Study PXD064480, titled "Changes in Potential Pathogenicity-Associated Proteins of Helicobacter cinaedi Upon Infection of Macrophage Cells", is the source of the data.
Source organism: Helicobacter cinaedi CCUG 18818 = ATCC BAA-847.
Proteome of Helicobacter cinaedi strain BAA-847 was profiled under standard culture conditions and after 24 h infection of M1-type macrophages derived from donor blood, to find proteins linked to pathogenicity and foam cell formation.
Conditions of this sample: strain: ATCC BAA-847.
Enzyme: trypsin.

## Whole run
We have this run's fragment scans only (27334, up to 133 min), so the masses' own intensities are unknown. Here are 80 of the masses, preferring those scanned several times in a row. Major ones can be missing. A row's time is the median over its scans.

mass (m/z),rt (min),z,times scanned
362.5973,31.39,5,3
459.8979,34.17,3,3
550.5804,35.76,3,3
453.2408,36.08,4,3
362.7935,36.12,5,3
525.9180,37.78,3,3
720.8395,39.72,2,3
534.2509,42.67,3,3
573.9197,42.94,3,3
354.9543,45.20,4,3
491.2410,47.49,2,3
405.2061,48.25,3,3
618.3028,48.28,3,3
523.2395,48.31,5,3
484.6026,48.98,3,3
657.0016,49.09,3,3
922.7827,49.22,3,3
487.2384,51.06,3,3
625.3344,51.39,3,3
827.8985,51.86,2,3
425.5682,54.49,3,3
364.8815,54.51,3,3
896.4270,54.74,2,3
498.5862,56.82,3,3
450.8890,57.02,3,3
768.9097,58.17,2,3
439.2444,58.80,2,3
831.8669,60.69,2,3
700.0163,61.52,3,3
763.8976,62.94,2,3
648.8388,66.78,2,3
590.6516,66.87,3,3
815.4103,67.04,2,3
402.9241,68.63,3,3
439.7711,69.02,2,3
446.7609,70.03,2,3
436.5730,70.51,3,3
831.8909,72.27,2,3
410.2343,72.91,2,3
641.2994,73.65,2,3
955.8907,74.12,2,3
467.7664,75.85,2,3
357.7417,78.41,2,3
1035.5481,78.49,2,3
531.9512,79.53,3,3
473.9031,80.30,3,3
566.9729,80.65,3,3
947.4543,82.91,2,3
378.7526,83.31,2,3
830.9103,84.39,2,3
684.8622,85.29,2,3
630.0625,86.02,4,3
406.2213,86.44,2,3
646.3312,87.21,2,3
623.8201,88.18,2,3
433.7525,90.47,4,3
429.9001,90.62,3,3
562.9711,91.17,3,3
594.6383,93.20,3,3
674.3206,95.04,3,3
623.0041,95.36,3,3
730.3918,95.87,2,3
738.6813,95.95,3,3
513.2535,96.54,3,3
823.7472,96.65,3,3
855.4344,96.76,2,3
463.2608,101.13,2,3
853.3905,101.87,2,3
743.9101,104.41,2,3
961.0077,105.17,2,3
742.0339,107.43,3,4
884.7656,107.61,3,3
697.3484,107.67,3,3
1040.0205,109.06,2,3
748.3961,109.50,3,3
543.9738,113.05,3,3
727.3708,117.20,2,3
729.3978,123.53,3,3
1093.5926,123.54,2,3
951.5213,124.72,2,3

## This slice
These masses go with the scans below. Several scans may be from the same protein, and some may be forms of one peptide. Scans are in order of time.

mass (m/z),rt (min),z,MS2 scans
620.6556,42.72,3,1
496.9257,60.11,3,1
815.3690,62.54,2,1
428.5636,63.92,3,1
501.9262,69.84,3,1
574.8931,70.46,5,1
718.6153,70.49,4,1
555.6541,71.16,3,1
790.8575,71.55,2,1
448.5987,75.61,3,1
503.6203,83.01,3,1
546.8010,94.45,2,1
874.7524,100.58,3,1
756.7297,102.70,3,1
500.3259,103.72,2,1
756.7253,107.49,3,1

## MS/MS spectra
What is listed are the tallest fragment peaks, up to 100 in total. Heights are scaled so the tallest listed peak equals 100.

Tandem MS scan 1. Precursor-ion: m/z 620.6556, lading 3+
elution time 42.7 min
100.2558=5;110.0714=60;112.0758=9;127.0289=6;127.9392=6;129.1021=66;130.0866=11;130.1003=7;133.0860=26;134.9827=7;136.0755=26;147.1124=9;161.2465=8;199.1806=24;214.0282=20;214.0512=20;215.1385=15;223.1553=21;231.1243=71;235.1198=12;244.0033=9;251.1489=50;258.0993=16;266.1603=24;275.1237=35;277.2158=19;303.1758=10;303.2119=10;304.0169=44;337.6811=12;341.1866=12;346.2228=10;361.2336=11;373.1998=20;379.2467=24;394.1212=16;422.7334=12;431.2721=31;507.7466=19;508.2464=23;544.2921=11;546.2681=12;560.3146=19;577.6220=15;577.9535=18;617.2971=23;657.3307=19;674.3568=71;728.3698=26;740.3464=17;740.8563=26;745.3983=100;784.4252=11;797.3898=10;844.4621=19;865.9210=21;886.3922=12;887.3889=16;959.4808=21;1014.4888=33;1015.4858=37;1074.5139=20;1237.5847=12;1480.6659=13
Best candidate: no reliable match

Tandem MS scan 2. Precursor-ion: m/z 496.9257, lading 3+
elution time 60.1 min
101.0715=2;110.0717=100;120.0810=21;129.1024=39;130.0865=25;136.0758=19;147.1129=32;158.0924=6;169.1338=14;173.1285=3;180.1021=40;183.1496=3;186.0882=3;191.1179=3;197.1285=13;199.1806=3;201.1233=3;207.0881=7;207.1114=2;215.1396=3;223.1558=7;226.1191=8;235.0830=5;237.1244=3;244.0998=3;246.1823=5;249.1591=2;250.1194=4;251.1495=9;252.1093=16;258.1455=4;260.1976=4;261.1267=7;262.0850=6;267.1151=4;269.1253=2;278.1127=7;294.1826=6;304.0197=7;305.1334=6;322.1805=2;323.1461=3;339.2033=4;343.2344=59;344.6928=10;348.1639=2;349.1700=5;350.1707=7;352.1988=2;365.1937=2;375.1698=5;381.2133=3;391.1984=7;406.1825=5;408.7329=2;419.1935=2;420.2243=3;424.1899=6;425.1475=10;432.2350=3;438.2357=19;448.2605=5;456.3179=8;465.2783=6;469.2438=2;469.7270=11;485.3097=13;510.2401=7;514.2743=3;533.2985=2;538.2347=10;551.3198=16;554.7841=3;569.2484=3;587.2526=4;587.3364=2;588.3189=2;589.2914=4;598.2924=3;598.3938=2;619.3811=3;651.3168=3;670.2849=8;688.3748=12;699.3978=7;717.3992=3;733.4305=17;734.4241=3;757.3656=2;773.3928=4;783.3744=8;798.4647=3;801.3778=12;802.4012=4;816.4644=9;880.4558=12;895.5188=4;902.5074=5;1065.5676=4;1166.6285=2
Best candidate: HNATYTLHIGSFK
Conf.: very strong, 99%
Next best: nothing close
From: Selenocysteine-specific elongation factor (selB, A0AAI8MP16)
Peak labels: 110.0717: imm. H, 120.0810: imm. F, 129.1024: y1-H2O, 130.0865: y1-NH3, 136.0758: imm. Y, 147.1129: y1, 158.0924: internal NA-CO, 186.0882: internal NA, 197.1285: internal TL-H2O, 215.1396: internal TL, 223.1558: internal LH-CO, 235.0830: b2-NH3, 251.1495: internal LH, 252.1093: b2, 258.1455: internal IGS, 294.1826: y2, 305.1334: b3-H2O, 323.1461: b3, 344.6928: y6++, 352.1988: internal TLH, 381.2133: y3, 406.1825: b4-H2O, 420.2243: y4-H2O, 424.1899: b4, 438.2357: y4, 469.7270: b8++, 533.2985: y9++, 551.3198: y5, 554.7841: b10++, 569.2484: b5-H2O, 587.2526: b5, 589.2914: b11-H2O++, 598.2924: b11++, 670.2849: b6-H2O, 688.3748: y6, 773.3928: a7, 783.3744: b7-H2O, 801.3778: b7, 902.5074: y8, 1065.5676: y9, 1166.6285: y10
Probably co-isolated: IM[Oxidation]NYIPVK [z=2] - 246.1823: y2, 261.1267: b2, 343.2344: y3, 375.1698: b3, 456.3179: y4, 538.2347: b4, 619.3811: y5, 651.3168: b5, 880.4558: y7

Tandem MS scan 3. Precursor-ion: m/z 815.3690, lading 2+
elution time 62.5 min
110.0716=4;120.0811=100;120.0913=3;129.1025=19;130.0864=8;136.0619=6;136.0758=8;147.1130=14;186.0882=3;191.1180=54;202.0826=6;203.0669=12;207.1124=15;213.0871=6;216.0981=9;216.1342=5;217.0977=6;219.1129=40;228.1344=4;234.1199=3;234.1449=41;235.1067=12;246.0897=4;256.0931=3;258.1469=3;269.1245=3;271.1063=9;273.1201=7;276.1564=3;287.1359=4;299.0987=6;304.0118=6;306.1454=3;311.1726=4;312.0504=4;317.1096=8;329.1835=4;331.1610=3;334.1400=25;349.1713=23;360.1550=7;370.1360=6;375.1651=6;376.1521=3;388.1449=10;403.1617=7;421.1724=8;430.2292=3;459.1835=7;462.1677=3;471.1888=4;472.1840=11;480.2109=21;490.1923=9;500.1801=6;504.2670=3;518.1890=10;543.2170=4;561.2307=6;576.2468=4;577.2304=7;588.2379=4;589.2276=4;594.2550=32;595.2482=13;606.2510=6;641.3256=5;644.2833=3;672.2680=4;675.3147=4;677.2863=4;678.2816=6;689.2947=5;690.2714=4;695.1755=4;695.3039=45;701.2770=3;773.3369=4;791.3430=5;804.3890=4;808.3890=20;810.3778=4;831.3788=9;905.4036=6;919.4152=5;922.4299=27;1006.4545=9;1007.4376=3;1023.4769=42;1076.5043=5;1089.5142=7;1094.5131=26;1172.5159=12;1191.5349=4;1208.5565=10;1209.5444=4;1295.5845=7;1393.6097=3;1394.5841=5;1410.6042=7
Best candidate: FADSNATNLTNMDSK via the M+1 peak
Conf.: very strong, 99%
Next best: nothing close
From: Selenocysteine-specific elongation factor (selB, A0AAI8MP16)
Peak labels: 120.0811: imm. F, 129.1025: y1-H2O, 130.0864: y1-NH3, 147.1130: y1, 186.0882: internal NA, 191.1180: a2, 202.0826: internal SN, 203.0669: internal DS, 216.0981: internal TN, 216.1342: y2-H2O, 219.1129: b2, 228.1344: internal NL, 234.1449: y2, 246.0897: internal NM, 269.1245: internal NAT-H2O, 273.1201: internal SNA, 287.1359: internal NAT, 299.0987: internal DSN-H2O, 306.1454: a3, 311.1726: internal TNL-H2O, 317.1096: internal DSN, 329.1835: internal TNL, 331.1610: y3-H2O, 334.1400: b3, 349.1713: y3, 388.1449: internal ADSN, 403.1617: b4-H2O, 421.1724: b4, 430.2292: internal TNLT, 462.1677: internal TNMD, 480.2109: y4, 518.1890: b5-NH3, 576.2468: y5-H2O, 577.2304: y5-NH3, 588.2379: b6-H2O, 589.2276: b6-NH3, 594.2550: y5, 606.2510: b6, 677.2863: y6-H2O, 678.2816: y6-NH3, 689.2947: b7-H2O, 690.2714: b7-NH3, 695.3039: y6, 808.3890: y7, 905.4036: y8-NH3, 922.4299: y8, 1006.4545: y9-NH3, 1023.4769: y9, 1076.5043: y10-H2O, 1094.5131: y10, 1191.5349: y11-NH3, 1208.5565: y11, 1295.5845: y12, 1410.6042: y13

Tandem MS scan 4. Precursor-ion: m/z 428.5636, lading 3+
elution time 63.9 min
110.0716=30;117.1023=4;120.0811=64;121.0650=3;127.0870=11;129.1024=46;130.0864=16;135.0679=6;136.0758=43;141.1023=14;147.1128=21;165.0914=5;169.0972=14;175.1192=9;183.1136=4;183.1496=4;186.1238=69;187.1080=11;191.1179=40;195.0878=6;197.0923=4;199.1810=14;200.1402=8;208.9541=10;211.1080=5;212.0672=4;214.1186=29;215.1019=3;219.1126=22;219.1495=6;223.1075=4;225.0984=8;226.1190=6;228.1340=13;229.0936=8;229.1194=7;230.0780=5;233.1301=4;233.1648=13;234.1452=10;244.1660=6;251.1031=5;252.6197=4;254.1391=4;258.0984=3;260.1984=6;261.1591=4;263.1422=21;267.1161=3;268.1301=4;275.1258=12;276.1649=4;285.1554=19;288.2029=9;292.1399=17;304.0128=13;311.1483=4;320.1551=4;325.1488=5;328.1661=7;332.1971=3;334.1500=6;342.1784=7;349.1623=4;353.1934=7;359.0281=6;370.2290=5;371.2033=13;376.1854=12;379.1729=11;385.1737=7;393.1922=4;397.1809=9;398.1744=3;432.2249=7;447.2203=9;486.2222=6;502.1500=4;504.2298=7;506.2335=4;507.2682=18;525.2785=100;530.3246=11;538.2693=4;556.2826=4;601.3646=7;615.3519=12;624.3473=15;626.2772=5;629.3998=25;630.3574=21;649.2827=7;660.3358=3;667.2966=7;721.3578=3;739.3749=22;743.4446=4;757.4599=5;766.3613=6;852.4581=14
Best candidate: NVAFIDVPGHSK
Conf.: very strong, 99%
Next best: nothing close
From: Selenocysteine-specific elongation factor (selB, A0AAI8MP16)
Peak labels: 110.0716: imm. H, 120.0811: imm. F, 129.1024: y1-H2O, 130.0864: y1-NH3, 147.1128: y1, 186.1238: a2, 187.1080: internal DV-CO, 191.1179: internal AF-CO, 195.0878: internal GH, 197.0923: b2-NH3, 214.1186: b2, 215.1019: internal DV, 219.1126: internal AF, 225.0984: internal HS, 229.1194: internal ID, 233.1648: internal FI-CO, 234.1452: y2, 254.1391: y5-H2O++, 261.1591: internal FI, 263.1422: y5++, 268.1301: b3-NH3, 285.1554: b3, 292.1399: internal PGH, 332.1971: internal AFI, 353.1934: y3-H2O, 371.2033: y3, 376.1854: internal FID, 379.1729: internal PGHS, 432.2249: b4, 507.2682: y5-H2O, 525.2785: y5, 624.3473: y6, 660.3358: b6, 721.3578: y7-H2O, 739.3749: y7, 852.4581: y8

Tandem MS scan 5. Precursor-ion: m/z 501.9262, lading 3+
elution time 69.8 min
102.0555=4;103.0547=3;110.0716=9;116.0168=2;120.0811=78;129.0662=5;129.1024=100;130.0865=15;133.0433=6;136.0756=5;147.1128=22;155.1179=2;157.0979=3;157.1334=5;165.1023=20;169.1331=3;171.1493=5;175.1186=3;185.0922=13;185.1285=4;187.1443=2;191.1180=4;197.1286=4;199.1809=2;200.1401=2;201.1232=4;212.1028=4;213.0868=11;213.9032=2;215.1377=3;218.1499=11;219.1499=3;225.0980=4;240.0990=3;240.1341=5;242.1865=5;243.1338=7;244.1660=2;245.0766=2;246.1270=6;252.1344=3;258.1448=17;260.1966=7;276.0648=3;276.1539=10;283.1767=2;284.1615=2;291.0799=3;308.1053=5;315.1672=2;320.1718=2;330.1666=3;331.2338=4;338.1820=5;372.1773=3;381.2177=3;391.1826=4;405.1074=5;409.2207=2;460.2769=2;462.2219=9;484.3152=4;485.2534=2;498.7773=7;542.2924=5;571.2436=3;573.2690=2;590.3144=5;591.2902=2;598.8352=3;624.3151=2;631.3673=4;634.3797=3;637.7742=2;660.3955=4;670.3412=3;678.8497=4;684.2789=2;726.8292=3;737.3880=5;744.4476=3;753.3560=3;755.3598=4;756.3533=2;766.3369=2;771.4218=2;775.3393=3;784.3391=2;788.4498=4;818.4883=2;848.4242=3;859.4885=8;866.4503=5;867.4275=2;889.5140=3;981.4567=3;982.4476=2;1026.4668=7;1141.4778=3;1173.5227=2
Best candidate: FC[Carbamidomethyl]LSHAQSLEIAK
Conf.: very strong, 99%
Next best: nothing close
From: Selenocysteine-specific elongation factor (selB, A0AAI8MP16)
Peak labels: 102.0555: imm. E, 110.0716: imm. H, 120.0811: imm. F, 129.1024: y1-H2O, 130.0865: y1-NH3, 133.0433: imm. C(cam), 147.1128: y1, 200.1401: y2-H2O, 201.1232: y2-NH3, 218.1499: y2, 308.1053: b2, 320.1718: internal LSH-H2O, 330.1666: internal SLE, 331.2338: y3, 338.1820: internal LSH, 409.2207: internal LSHA, 460.2769: y4, 498.7773: y9++, 542.2924: y10++, 598.8352: y11++, 660.3955: y6, 670.3412: y12-NH3++, 678.8497: y12++, 771.4218: y7-NH3, 788.4498: y7, 859.4885: y8

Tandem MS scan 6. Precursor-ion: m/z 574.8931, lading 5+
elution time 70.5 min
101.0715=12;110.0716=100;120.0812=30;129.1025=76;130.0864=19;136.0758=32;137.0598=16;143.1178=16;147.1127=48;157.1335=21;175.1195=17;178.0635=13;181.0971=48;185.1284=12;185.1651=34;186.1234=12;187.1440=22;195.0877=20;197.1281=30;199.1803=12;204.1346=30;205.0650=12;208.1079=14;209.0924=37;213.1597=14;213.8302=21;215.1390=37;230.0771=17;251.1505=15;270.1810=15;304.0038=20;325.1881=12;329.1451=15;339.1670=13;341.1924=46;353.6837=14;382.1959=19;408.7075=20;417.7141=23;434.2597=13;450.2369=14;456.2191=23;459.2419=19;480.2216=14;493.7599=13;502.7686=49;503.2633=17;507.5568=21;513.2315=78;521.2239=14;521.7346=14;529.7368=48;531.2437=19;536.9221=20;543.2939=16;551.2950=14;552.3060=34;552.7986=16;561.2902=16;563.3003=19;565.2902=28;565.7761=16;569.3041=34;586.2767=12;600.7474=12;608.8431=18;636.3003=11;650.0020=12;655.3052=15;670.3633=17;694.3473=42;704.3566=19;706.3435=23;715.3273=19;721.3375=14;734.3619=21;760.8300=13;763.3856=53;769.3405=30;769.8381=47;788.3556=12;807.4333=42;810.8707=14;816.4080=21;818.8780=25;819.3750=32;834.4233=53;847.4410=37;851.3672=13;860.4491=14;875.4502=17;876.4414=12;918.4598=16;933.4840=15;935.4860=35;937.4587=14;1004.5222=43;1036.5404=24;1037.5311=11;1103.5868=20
Best candidate: QPIEQNHNDIHNDVIVGLAGHIDHGK
Conf.: strong, 90%
Next best: nothing close
From: Selenocysteine-specific elongation factor (selB, A0AAI8MP16)
Peak labels: 101.0715: a1, 110.0716: imm. H, 129.1025: y1-H2O, 130.0864: y1-NH3, 147.1127: y1, 157.1335: internal LA-CO, 185.1284: internal LA, 185.1651: internal VI-CO, 186.1234: y2-H2O, 195.0877: internal GH, 204.1346: y2, 208.1079: b2-H2O, 209.0924: b2-NH3, 213.1597: internal VI, 230.0771: internal ND, 251.1505: internal IH, 270.1810: internal IVG, 329.1451: internal NDV, 341.1924: y3, 353.6837: y6++, 382.1959: y7++, 408.7075: y8-H2O++, 417.7141: y8++, 450.2369: b4-H2O, 456.2191: y4, 480.2216: internal HNDI, 493.7599: y10-H2O++, 502.7686: y10++, 529.7368: b9-H2O++, 543.2939: y11-H2O++, 551.2950: y5-H2O, 552.3060: y11++, 561.2902: y16+++, 569.3041: y5, 586.2767: b10-H2O++, 608.8431: y12++, 655.3052: b11-NH3++, 763.3856: y7, 769.3405: b13-H2O++, 769.8381: b13-NH3++, 816.4080: y8-H2O, 818.8780: b14-H2O++, 819.3750: b14-NH3++, 834.4233: y8, 1004.5222: y10, 1103.5868: y11

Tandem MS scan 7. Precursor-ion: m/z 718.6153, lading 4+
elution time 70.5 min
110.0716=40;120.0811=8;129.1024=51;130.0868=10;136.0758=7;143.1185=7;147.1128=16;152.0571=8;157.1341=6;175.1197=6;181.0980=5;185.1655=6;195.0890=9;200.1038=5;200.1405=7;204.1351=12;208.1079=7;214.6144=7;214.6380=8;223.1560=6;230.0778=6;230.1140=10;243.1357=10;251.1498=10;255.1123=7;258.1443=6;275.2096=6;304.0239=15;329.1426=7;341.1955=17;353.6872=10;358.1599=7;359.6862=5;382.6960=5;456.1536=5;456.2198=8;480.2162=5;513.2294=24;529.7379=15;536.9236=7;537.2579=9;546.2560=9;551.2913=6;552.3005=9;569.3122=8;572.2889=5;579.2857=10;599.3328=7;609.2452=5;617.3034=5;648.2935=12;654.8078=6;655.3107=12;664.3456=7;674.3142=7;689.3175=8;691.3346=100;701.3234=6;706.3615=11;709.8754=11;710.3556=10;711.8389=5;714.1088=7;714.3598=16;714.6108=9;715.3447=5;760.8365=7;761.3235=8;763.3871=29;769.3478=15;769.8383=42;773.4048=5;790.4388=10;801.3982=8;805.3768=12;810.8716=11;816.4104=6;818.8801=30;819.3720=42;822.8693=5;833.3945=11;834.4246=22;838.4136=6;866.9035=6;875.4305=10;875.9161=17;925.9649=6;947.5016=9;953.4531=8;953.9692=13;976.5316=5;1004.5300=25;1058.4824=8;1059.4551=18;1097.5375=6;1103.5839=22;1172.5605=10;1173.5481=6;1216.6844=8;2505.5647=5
Best candidate: QPIEQNHNDIHNDVIVGLAGHIDHGK via the M+1 peak
Conf.: strong, 95%
Next best: nothing close
From: Selenocysteine-specific elongation factor (selB, A0AAI8MP16)
Peak labels: 110.0716: imm. H, 129.1024: y1-H2O, 130.0868: y1-NH3, 147.1128: y1, 195.0890: internal GH, 204.1351: y2, 208.1079: b2-H2O, 223.1560: internal IH-CO, 230.0778: internal ND, 243.1357: internal IE, 251.1498: internal IH, 341.1955: y3, 353.6872: y6++, 456.2198: y4, 529.7379: b9-H2O++, 551.2913: y5-H2O, 552.3005: y11++, 569.3122: y5, 579.2857: b5-NH3, 654.8078: b11-H2O++, 655.3107: b11-NH3++, 706.3615: y6, 710.3556: b6, 711.8389: b12-H2O++, 714.1088: precursor-NH3++++, 714.3598: precursor-NH3++++ iso1, 714.6108: precursor-NH3++++ iso2, 763.3871: y7, 769.3478: b13-H2O++, 769.8383: b13-NH3++, 816.4104: y8-H2O, 818.8801: b14-H2O++, 819.3720: b14-NH3++, 834.4246: y8, 875.4305: b15-H2O++, 875.9161: b15-NH3++, 947.5016: y9, 953.4531: b17-H2O++, 953.9692: b17-NH3++, 1004.5300: y10, 1058.4824: b9-H2O, 1059.4551: b9-NH3, 1103.5839: y11, 1216.6844: y12

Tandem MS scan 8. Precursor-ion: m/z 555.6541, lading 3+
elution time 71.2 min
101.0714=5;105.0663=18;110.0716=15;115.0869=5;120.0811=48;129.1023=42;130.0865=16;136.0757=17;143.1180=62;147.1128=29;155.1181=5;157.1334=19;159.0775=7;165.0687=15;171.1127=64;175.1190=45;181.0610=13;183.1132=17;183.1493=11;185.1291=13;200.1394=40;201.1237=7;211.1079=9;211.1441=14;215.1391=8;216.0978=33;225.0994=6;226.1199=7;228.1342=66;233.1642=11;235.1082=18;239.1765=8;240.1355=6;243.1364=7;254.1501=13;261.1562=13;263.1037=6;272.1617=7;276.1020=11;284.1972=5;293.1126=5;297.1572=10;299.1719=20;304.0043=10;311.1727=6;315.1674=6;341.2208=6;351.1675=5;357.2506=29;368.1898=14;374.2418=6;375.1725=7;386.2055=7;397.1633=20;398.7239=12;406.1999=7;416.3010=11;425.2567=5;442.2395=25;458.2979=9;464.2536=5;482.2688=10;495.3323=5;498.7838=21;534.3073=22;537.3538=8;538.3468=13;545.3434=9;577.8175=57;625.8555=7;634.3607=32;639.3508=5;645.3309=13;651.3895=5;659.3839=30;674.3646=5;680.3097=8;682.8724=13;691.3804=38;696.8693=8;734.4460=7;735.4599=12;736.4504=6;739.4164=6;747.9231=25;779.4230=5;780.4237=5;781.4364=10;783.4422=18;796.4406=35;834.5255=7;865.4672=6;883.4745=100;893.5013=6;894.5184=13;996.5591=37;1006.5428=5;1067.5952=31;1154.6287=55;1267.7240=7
Best candidate: VALNLSAISHNELKR
Conf.: very strong, 99%
Next best: nothing close
From: Selenocysteine-specific elongation factor (selB, A0AAI8MP16)
Peak labels: 110.0716: imm. H, 143.1180: a2, 157.1334: internal AL-CO, 159.0775: internal SA, 171.1127: b2, 175.1190: y1, 183.1132: internal LS-H2O, 185.1291: internal AL, 200.1394: y3-NH3++, 201.1237: internal LS, 215.1391: internal EL-CO, 225.0994: internal SH, 228.1342: internal LN, 243.1364: internal EL, 254.1501: internal LSA-H2O, 272.1617: internal LSA, 284.1972: b3, 297.1572: internal NLS-H2O, 299.1719: internal ALN, 315.1674: internal NLS, 341.2208: internal LNL, 386.2055: internal NLSA, 398.7239: y6++, 416.3010: y3, 442.2395: y7++, 498.7838: y8++, 534.3073: y9++, 545.3434: y4, 577.8175: y10++, 634.3607: y11++, 651.3895: b7-H2O, 659.3839: y5, 682.8724: y12-NH3++, 691.3804: y12++, 739.4164: y13-NH3++, 747.9231: y13++, 779.4230: y6-NH3, 783.4422: y14++, 796.4406: y6, 865.4672: y7-H2O, 883.4745: y7, 996.5591: y8, 1067.5952: y9, 1154.6287: y10, 1267.7240: y11

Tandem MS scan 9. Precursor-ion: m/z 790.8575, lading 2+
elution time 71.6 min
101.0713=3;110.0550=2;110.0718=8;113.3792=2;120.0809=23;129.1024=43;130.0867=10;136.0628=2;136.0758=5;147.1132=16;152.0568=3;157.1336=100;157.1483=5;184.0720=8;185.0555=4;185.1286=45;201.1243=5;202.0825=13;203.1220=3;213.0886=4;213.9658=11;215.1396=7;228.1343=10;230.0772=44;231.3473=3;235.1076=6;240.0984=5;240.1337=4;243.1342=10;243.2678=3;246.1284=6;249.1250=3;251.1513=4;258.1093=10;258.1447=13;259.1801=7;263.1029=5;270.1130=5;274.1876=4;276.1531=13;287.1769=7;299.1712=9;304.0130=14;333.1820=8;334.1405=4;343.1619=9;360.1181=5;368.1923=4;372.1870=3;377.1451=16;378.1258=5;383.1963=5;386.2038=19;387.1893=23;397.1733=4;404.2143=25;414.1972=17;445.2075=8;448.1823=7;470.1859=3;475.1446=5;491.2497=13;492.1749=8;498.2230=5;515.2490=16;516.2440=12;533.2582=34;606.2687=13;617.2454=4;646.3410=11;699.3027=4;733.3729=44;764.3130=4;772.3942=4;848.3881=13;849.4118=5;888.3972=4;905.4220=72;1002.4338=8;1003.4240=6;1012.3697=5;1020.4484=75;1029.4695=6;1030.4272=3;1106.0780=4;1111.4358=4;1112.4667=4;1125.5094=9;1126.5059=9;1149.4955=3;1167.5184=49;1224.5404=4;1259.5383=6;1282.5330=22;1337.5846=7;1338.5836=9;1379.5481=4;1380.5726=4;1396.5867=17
Best candidate: ALNDFDGDSLEQEK
Conf.: very strong, 99%
Next best: nothing close
From: Selenocysteine-specific elongation factor (selB, A0AAI8MP16)
Peak labels: 101.0713: imm. Q, 120.0809: imm. F, 129.1024: y1-H2O, 130.0867: y1-NH3, 147.1132: y1, 157.1336: a2, 185.1286: b2, 201.1243: internal SL, 202.0825: internal ND-CO, 215.1396: internal LE-CO, 228.1343: internal LN, 230.0772: internal ND, 235.1076: internal DF-CO, 240.0984: internal EQ-H2O, 243.1342: internal LE, 258.1093: internal EQ, 258.1447: y2-H2O, 263.1029: internal DF, 276.1531: y2, 299.1712: b3, 343.1619: internal LND, 377.1451: internal NDF, 386.2038: y3-H2O, 387.1893: y3-NH3, 397.1733: b4-NH3, 404.2143: y3, 414.1972: b4, 492.1749: internal NDFD, 515.2490: y4-H2O, 533.2582: y4, 646.3410: y5, 733.3729: y6, 888.3972: y8-NH3, 905.4220: y8, 1002.4338: y9-H2O, 1003.4240: y9-NH3, 1020.4484: y9, 1167.5184: y10, 1282.5330: y11, 1379.5481: y12-NH3, 1396.5867: y12

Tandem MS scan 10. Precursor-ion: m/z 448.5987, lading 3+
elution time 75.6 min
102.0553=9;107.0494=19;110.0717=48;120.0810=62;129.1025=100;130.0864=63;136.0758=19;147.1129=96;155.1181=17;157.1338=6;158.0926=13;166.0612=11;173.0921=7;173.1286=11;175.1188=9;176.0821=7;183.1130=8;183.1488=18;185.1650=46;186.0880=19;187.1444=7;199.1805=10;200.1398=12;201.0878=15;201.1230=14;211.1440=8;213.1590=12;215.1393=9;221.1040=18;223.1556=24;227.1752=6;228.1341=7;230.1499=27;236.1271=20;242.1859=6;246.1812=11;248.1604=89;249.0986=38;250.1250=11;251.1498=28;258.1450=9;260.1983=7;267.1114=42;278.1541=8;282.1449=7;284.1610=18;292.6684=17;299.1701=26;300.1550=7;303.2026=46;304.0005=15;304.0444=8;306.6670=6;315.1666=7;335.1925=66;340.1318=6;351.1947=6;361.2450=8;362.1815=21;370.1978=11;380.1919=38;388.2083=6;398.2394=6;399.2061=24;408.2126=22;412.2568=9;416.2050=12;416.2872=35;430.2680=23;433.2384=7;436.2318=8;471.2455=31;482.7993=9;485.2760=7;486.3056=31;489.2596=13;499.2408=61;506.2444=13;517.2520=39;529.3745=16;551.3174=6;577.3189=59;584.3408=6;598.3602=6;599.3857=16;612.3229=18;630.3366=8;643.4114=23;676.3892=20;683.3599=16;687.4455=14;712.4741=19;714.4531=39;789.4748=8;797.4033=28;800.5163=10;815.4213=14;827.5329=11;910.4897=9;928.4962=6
Best candidate: EHIHIANLLGVK
Conf.: very strong, 99%
Next best: nothing close
From: Selenocysteine-specific elongation factor (selB, A0AAI8MP16)
Peak labels: 102.0553: a1, 110.0717: imm. H, 129.1025: y1-H2O, 130.0864: y1-NH3, 147.1129: y1, 246.1812: y2, 249.0986: b2-H2O, 250.1250: b4-H2O++, 267.1114: b2, 303.2026: y3, 306.6670: b5-H2O++, 351.1947: b6++, 362.1815: b3-H2O, 380.1919: b3, 388.2083: internal HIH, 398.2394: internal NLLG, 399.2061: b7-H2O++, 408.2126: b7++, 416.2872: y4, 436.2318: internal HIAN, 482.7993: y9++, 489.2596: a4, 499.2408: b4-H2O, 517.2520: b4, 529.3745: y5, 612.3229: b5-H2O, 630.3366: b5, 643.4114: y6, 683.3599: b6-H2O, 714.4531: y7, 797.4033: b7-H2O, 815.4213: b7, 827.5329: y8, 910.4897: b8-H2O, 928.4962: b8
Probably co-isolated: NALLPTIR [z=2] - 175.1188: y1, 186.0880: b2, 299.1701: b3, 412.2568: b4, 486.3056: y4, 599.3857: y5, 712.4741: y6

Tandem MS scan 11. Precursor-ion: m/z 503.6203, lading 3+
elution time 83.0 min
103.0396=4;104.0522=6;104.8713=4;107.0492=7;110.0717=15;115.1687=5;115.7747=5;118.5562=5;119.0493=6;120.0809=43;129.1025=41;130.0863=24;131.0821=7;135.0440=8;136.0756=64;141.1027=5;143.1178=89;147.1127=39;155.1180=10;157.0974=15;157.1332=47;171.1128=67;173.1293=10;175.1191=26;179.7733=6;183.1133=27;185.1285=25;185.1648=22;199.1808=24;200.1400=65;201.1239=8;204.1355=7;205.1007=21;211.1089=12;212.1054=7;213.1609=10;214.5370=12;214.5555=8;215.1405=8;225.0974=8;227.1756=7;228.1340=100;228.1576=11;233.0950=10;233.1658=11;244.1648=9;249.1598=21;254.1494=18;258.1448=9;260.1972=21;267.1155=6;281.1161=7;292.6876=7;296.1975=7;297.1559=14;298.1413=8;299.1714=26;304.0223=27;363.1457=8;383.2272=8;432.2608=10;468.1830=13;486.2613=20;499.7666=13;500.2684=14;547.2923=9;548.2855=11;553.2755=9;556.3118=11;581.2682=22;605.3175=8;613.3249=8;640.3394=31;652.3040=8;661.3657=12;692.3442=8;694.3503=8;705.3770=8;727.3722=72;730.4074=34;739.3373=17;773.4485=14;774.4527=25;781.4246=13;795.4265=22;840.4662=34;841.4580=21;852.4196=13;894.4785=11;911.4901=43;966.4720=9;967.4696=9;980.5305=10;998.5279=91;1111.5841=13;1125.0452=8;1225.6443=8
Relative to scan 8, the neutral mass is about 156.10 Da lighter. The peaks in common include that scan's b2. Shifted by that mass: scan 8's y3 to 260.1972 (y2 here), y6 to 640.3394 (y5 here), y7 to 727.3722 (y6 here), y8 to 840.4662 (y7 here), y9 to 911.4901 (y8 here).
Best candidate: VALNLSAISHNELK
Conf.: very strong, 99%
Next best: nothing close
From: Selenocysteine-specific elongation factor (selB, A0AAI8MP16)
Peak labels: 110.0717: imm. H, 129.1025: y1-H2O, 130.0863: y1-NH3, 143.1178: a2, 147.1127: y1, 171.1128: b2, 260.1972: y2, 299.1714: internal ALN, 468.1830: internal SHNE, 486.2613: y4-NH3, 499.7666: y9++, 500.2684: y9++ iso1, 556.3118: y10++, 613.3249: y11++, 640.3394: y5, 661.3657: y12-NH3++, 727.3722: y6, 840.4662: y7, 894.4785: y8-NH3, 911.4901: y8, 998.5279: y9, 1225.6443: y11

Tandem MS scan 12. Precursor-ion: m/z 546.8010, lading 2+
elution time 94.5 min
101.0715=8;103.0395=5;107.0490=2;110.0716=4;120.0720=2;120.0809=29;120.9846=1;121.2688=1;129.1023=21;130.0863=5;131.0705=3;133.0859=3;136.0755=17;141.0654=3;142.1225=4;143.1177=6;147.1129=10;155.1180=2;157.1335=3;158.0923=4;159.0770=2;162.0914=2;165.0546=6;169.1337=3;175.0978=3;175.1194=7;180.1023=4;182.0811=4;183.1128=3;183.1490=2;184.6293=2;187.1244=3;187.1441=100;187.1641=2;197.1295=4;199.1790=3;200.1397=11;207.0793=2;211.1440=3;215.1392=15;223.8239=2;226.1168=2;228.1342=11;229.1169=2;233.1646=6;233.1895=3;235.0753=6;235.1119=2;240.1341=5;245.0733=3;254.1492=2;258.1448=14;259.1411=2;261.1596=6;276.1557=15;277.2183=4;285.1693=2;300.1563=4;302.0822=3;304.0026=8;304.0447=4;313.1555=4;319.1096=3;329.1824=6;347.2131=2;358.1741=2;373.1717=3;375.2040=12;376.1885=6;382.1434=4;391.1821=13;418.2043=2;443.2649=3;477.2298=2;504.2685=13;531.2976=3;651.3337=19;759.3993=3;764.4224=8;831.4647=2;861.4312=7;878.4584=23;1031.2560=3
Best candidate: TLNLFLDEK
Conf.: very strong, 99%
Next best: nothing close
From: Selenocysteine-specific elongation factor (selB, A0AAI8MP16)
Peak labels: 120.0809: imm. F, 129.1023: y1-H2O, 130.0863: y1-NH3, 147.1129: y1, 187.1441: a2, 197.1295: b2-H2O, 200.1397: internal LN-CO, 215.1392: b2, 228.1342: internal LN, 229.1169: internal LD, 233.1646: internal LF-CO, 258.1448: y2-H2O, 261.1596: internal LF, 276.1557: y2, 329.1824: b3, 373.1717: y3-H2O, 375.2040: internal NLF, 376.1885: internal FLD, 391.1821: y3, 504.2685: y4, 651.3337: y5, 764.4224: y6, 861.4312: y7-NH3, 878.4584: y7

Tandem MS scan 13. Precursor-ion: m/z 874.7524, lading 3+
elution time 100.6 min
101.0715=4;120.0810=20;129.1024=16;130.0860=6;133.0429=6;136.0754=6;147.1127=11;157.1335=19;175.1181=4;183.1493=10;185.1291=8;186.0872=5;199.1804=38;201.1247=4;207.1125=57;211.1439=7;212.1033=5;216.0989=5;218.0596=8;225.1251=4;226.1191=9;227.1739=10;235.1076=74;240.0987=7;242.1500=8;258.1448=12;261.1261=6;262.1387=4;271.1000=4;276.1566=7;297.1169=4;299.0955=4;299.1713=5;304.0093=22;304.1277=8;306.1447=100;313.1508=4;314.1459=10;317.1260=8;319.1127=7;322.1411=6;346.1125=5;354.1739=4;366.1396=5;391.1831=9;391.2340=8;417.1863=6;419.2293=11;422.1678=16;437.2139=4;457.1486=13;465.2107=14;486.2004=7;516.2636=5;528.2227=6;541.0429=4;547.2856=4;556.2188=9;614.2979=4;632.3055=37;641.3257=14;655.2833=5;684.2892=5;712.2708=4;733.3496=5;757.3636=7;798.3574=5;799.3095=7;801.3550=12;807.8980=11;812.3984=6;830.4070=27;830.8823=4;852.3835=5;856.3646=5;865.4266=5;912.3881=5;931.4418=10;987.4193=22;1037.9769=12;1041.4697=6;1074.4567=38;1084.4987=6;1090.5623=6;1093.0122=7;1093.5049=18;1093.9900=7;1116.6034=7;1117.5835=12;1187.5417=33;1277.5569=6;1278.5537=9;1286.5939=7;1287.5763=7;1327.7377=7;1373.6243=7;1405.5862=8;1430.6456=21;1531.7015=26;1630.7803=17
Best candidate: SFAIQGAGC[Carbamidomethyl]VVTGSVLSGEC[Carbamidomethyl]HIDEK via the M+1 peak
Conf.: very strong, 99%
Next best: nothing close
From: Selenocysteine-specific elongation factor (selB, A0AAI8MP16)
Peak labels: 101.0715: imm. Q, 120.0810: imm. F, 129.1024: y1-H2O, 130.0860: y1-NH3, 133.0429: imm. C(cam), 147.1127: y1, 157.1335: internal AI-CO, 185.1291: internal AI, 186.0872: internal QG, 201.1247: internal VT, 207.1125: a2, 218.0596: internal GC[Carbamidomethyl], 235.1076: b2, 242.1500: internal IQ, 258.1448: y2-H2O, 276.1566: y2, 299.1713: internal IQG, 306.1447: b3, 314.1459: internal QGAG, 317.1260: internal GC[Carbamidomethyl]V, 391.1831: y3, 391.2340: a4, 419.2293: b4, 547.2856: b5, 641.3257: y5, 757.3636: y14-H2O++, 801.3550: y6, 865.4266: y16++, 912.3881: y7-H2O, 987.4193: y8, 1037.9769: y20++, 1074.4567: y9, 1093.0122: y21-H2O++, 1093.5049: y21-NH3++, 1187.5417: y10, 1286.5939: y11, 1373.6243: y12, 1430.6456: y13, 1531.7015: y14, 1630.7803: y15

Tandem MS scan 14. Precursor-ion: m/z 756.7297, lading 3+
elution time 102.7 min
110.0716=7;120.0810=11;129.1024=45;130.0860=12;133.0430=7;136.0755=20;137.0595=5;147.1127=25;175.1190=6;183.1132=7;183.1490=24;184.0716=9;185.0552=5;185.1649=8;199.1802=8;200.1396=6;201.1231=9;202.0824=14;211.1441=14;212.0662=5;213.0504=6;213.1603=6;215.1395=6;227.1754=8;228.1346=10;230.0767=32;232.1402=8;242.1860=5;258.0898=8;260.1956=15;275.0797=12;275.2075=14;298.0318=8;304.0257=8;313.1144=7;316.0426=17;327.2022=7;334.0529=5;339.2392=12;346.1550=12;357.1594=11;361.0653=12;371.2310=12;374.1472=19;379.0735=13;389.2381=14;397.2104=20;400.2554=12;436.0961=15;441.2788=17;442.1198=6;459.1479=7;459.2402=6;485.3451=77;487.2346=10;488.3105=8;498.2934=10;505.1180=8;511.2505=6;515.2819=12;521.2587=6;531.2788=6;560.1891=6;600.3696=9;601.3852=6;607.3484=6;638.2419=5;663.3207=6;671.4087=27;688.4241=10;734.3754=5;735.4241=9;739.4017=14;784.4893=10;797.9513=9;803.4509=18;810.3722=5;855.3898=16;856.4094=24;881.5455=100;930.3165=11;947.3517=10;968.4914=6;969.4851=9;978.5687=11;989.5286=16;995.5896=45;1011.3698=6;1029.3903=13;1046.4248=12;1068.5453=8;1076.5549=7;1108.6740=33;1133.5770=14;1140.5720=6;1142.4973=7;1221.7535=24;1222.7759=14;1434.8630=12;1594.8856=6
Best candidate: NDNDTLC[Carbamidomethyl]GGVILNPIADPIKK via the M+1 peak
Conf.: very strong, 99%
Next best: nothing close
From: Selenocysteine-specific elongation factor (selB, A0AAI8MP16)
Peak labels: 129.1024: y1-H2O, 130.0860: y1-NH3, 133.0430: imm. C(cam), 147.1127: y1, 183.1490: internal PI-CO, 185.1649: internal VI-CO, 199.1802: internal IL-CO, 200.1396: internal LN-CO, 202.0824: a2, 211.1441: internal PI, 212.0662: b2-H2O, 213.0504: b2-NH3, 213.1603: internal VI, 215.1395: internal TL, 227.1754: internal IL, 228.1346: internal LN, 230.0767: b2, 242.1860: internal IK, 275.0797: internal C[Carbamidomethyl]GG, 275.2075: y2, 327.2022: y6-H2O++, 339.2392: internal PIK, 374.1472: internal C[Carbamidomethyl]GGV, 397.2104: internal PIAD, 441.2788: y8++, 442.1198: b4-NH3, 459.1479: b4, 485.3451: y4, 498.2934: y9++, 560.1891: b5, 600.3696: y5, 607.3484: internal PIADPI, 671.4087: y6, 784.4893: y7, 797.9513: y15++, 881.5455: y8, 930.3165: b9-NH3, 947.3517: b9, 978.5687: y9-NH3, 995.5896: y9, 1029.3903: b10-NH3, 1046.4248: b10, 1068.5453: y20-NH3++, 1108.6740: y10, 1221.7535: y11, 1434.8630: y14, 1594.8856: y15

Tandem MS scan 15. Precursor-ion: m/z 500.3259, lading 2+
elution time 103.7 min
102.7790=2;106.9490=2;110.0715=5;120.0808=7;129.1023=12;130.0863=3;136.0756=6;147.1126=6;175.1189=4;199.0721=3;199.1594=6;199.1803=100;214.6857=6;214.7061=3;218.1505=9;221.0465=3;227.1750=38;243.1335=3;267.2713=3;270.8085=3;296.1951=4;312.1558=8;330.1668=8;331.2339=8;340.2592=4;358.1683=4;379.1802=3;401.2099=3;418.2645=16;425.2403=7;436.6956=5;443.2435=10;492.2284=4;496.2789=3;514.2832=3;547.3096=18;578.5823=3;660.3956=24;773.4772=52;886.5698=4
Best candidate: LILLESLAK
Conf.: very strong, 99%
Next best: nothing close
From: Selenocysteine-specific elongation factor (selB, A0AAI8MP16)
Peak labels: 129.1023: y1-H2O, 130.0863: y1-NH3, 147.1126: y1, 199.1803: a2, 218.1505: y2, 227.1750: b2, 243.1335: internal LE, 312.1558: internal LES-H2O, 330.1668: internal LES, 331.2339: y3, 340.2592: b3, 418.2645: y4, 547.3096: y5, 660.3956: y6, 773.4772: y7, 886.5698: y8

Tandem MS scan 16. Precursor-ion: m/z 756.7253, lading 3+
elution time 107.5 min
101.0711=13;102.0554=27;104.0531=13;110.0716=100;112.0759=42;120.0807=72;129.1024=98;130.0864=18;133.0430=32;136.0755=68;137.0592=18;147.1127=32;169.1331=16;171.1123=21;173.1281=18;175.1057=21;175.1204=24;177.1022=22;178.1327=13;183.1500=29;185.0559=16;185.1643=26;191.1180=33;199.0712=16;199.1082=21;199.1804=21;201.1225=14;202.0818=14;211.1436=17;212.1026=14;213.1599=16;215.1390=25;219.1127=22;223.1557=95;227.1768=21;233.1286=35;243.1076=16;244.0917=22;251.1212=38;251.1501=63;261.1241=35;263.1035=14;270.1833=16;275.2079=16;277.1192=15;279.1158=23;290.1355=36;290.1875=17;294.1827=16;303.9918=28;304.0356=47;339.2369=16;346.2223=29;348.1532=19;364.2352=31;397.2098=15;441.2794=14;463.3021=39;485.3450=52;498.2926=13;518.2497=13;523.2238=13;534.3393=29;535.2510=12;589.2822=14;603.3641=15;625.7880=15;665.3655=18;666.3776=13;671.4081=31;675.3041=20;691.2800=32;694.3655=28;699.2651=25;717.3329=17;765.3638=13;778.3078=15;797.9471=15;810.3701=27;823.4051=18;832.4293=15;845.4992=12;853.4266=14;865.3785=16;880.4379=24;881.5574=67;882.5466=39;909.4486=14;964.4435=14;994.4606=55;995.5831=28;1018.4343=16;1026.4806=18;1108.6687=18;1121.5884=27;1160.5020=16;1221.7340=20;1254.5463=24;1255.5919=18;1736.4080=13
Best candidate: N[Deamidated]DNDTLC[Carbamidomethyl]GGVILNPIADPIKK
Conf.: weak, 50%
Next best: NDN[Deamidated]DTLC[Carbamidomethyl]GGVILNPIADPIKK, very weak, 35%; NDNDTLC[Carbamidomethyl]GGVILNPIADPIKK via the M+1 peak, very weak, 5%
Deamidation and a 13C precursor both add about 1 Da.
From: Selenocysteine-specific elongation factor (selB, A0AAI8MP16)
Peak labels under the best match: 129.1024: y1-H2O, 130.0864: y1-NH3, 133.0430: imm. C(cam), 147.1127: y1, 275.2079: y2, 441.2794: y8++, 485.3450: y4, 498.2926: y9++, 671.4081: y6, 797.9471: y15++, 845.4992: y16-H2O++, 881.5574: y8, 995.5831: y9, 1108.6687: y10, 1160.5020: b11, 1221.7340: y11

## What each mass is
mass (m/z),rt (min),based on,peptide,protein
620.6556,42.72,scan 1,unknown,-
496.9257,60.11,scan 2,HNATYTLHIGSFK,selB
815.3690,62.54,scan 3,FADSNATNLTNMDSK via the M+1 peak,selB
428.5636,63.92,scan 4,NVAFIDVPGHSK,selB
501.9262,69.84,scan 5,FC[Carbamidomethyl]LSHAQSLEIAK,selB
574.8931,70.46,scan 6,QPIEQNHNDIHNDVIVGLAGHIDHGK,selB
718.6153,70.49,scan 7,QPIEQNHNDIHNDVIVGLAGHIDHGK via the M+1 peak,selB
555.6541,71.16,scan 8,VALNLSAISHNELKR,selB
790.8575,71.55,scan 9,ALNDFDGDSLEQEK,selB
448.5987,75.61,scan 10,EHIHIANLLGVK,selB
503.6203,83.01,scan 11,VALNLSAISHNELK,selB
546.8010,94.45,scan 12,TLNLFLDEK,selB
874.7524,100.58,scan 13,SFAIQGAGC[Carbamidomethyl]VVTGSVLSGEC[Carbamidomethyl]HIDEK via the M+1 peak,selB
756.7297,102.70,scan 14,NDNDTLC[Carbamidomethyl]GGVILNPIADPIKK via the M+1 peak,selB
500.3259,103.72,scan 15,LILLESLAK,selB
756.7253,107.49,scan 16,N[Deamidated]DNDTLC[Carbamidomethyl]GGVILNPIADPIKK (uncertain),selB

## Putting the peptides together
- Scans 2, 3, 4, 5, 6, 7, 8, 9, 10, 11, 12, 13, 14, 15 and 16: 13 peptides of Selenocysteine-specific elongation factor (selB, A0AAI8MP16). These scans cover residues 4-29, 35-48, 67-78, 109-120, 202-226, 257-271, 297-309, 325-339, 374-394, 398-406 and 433-454 of its 669 residues.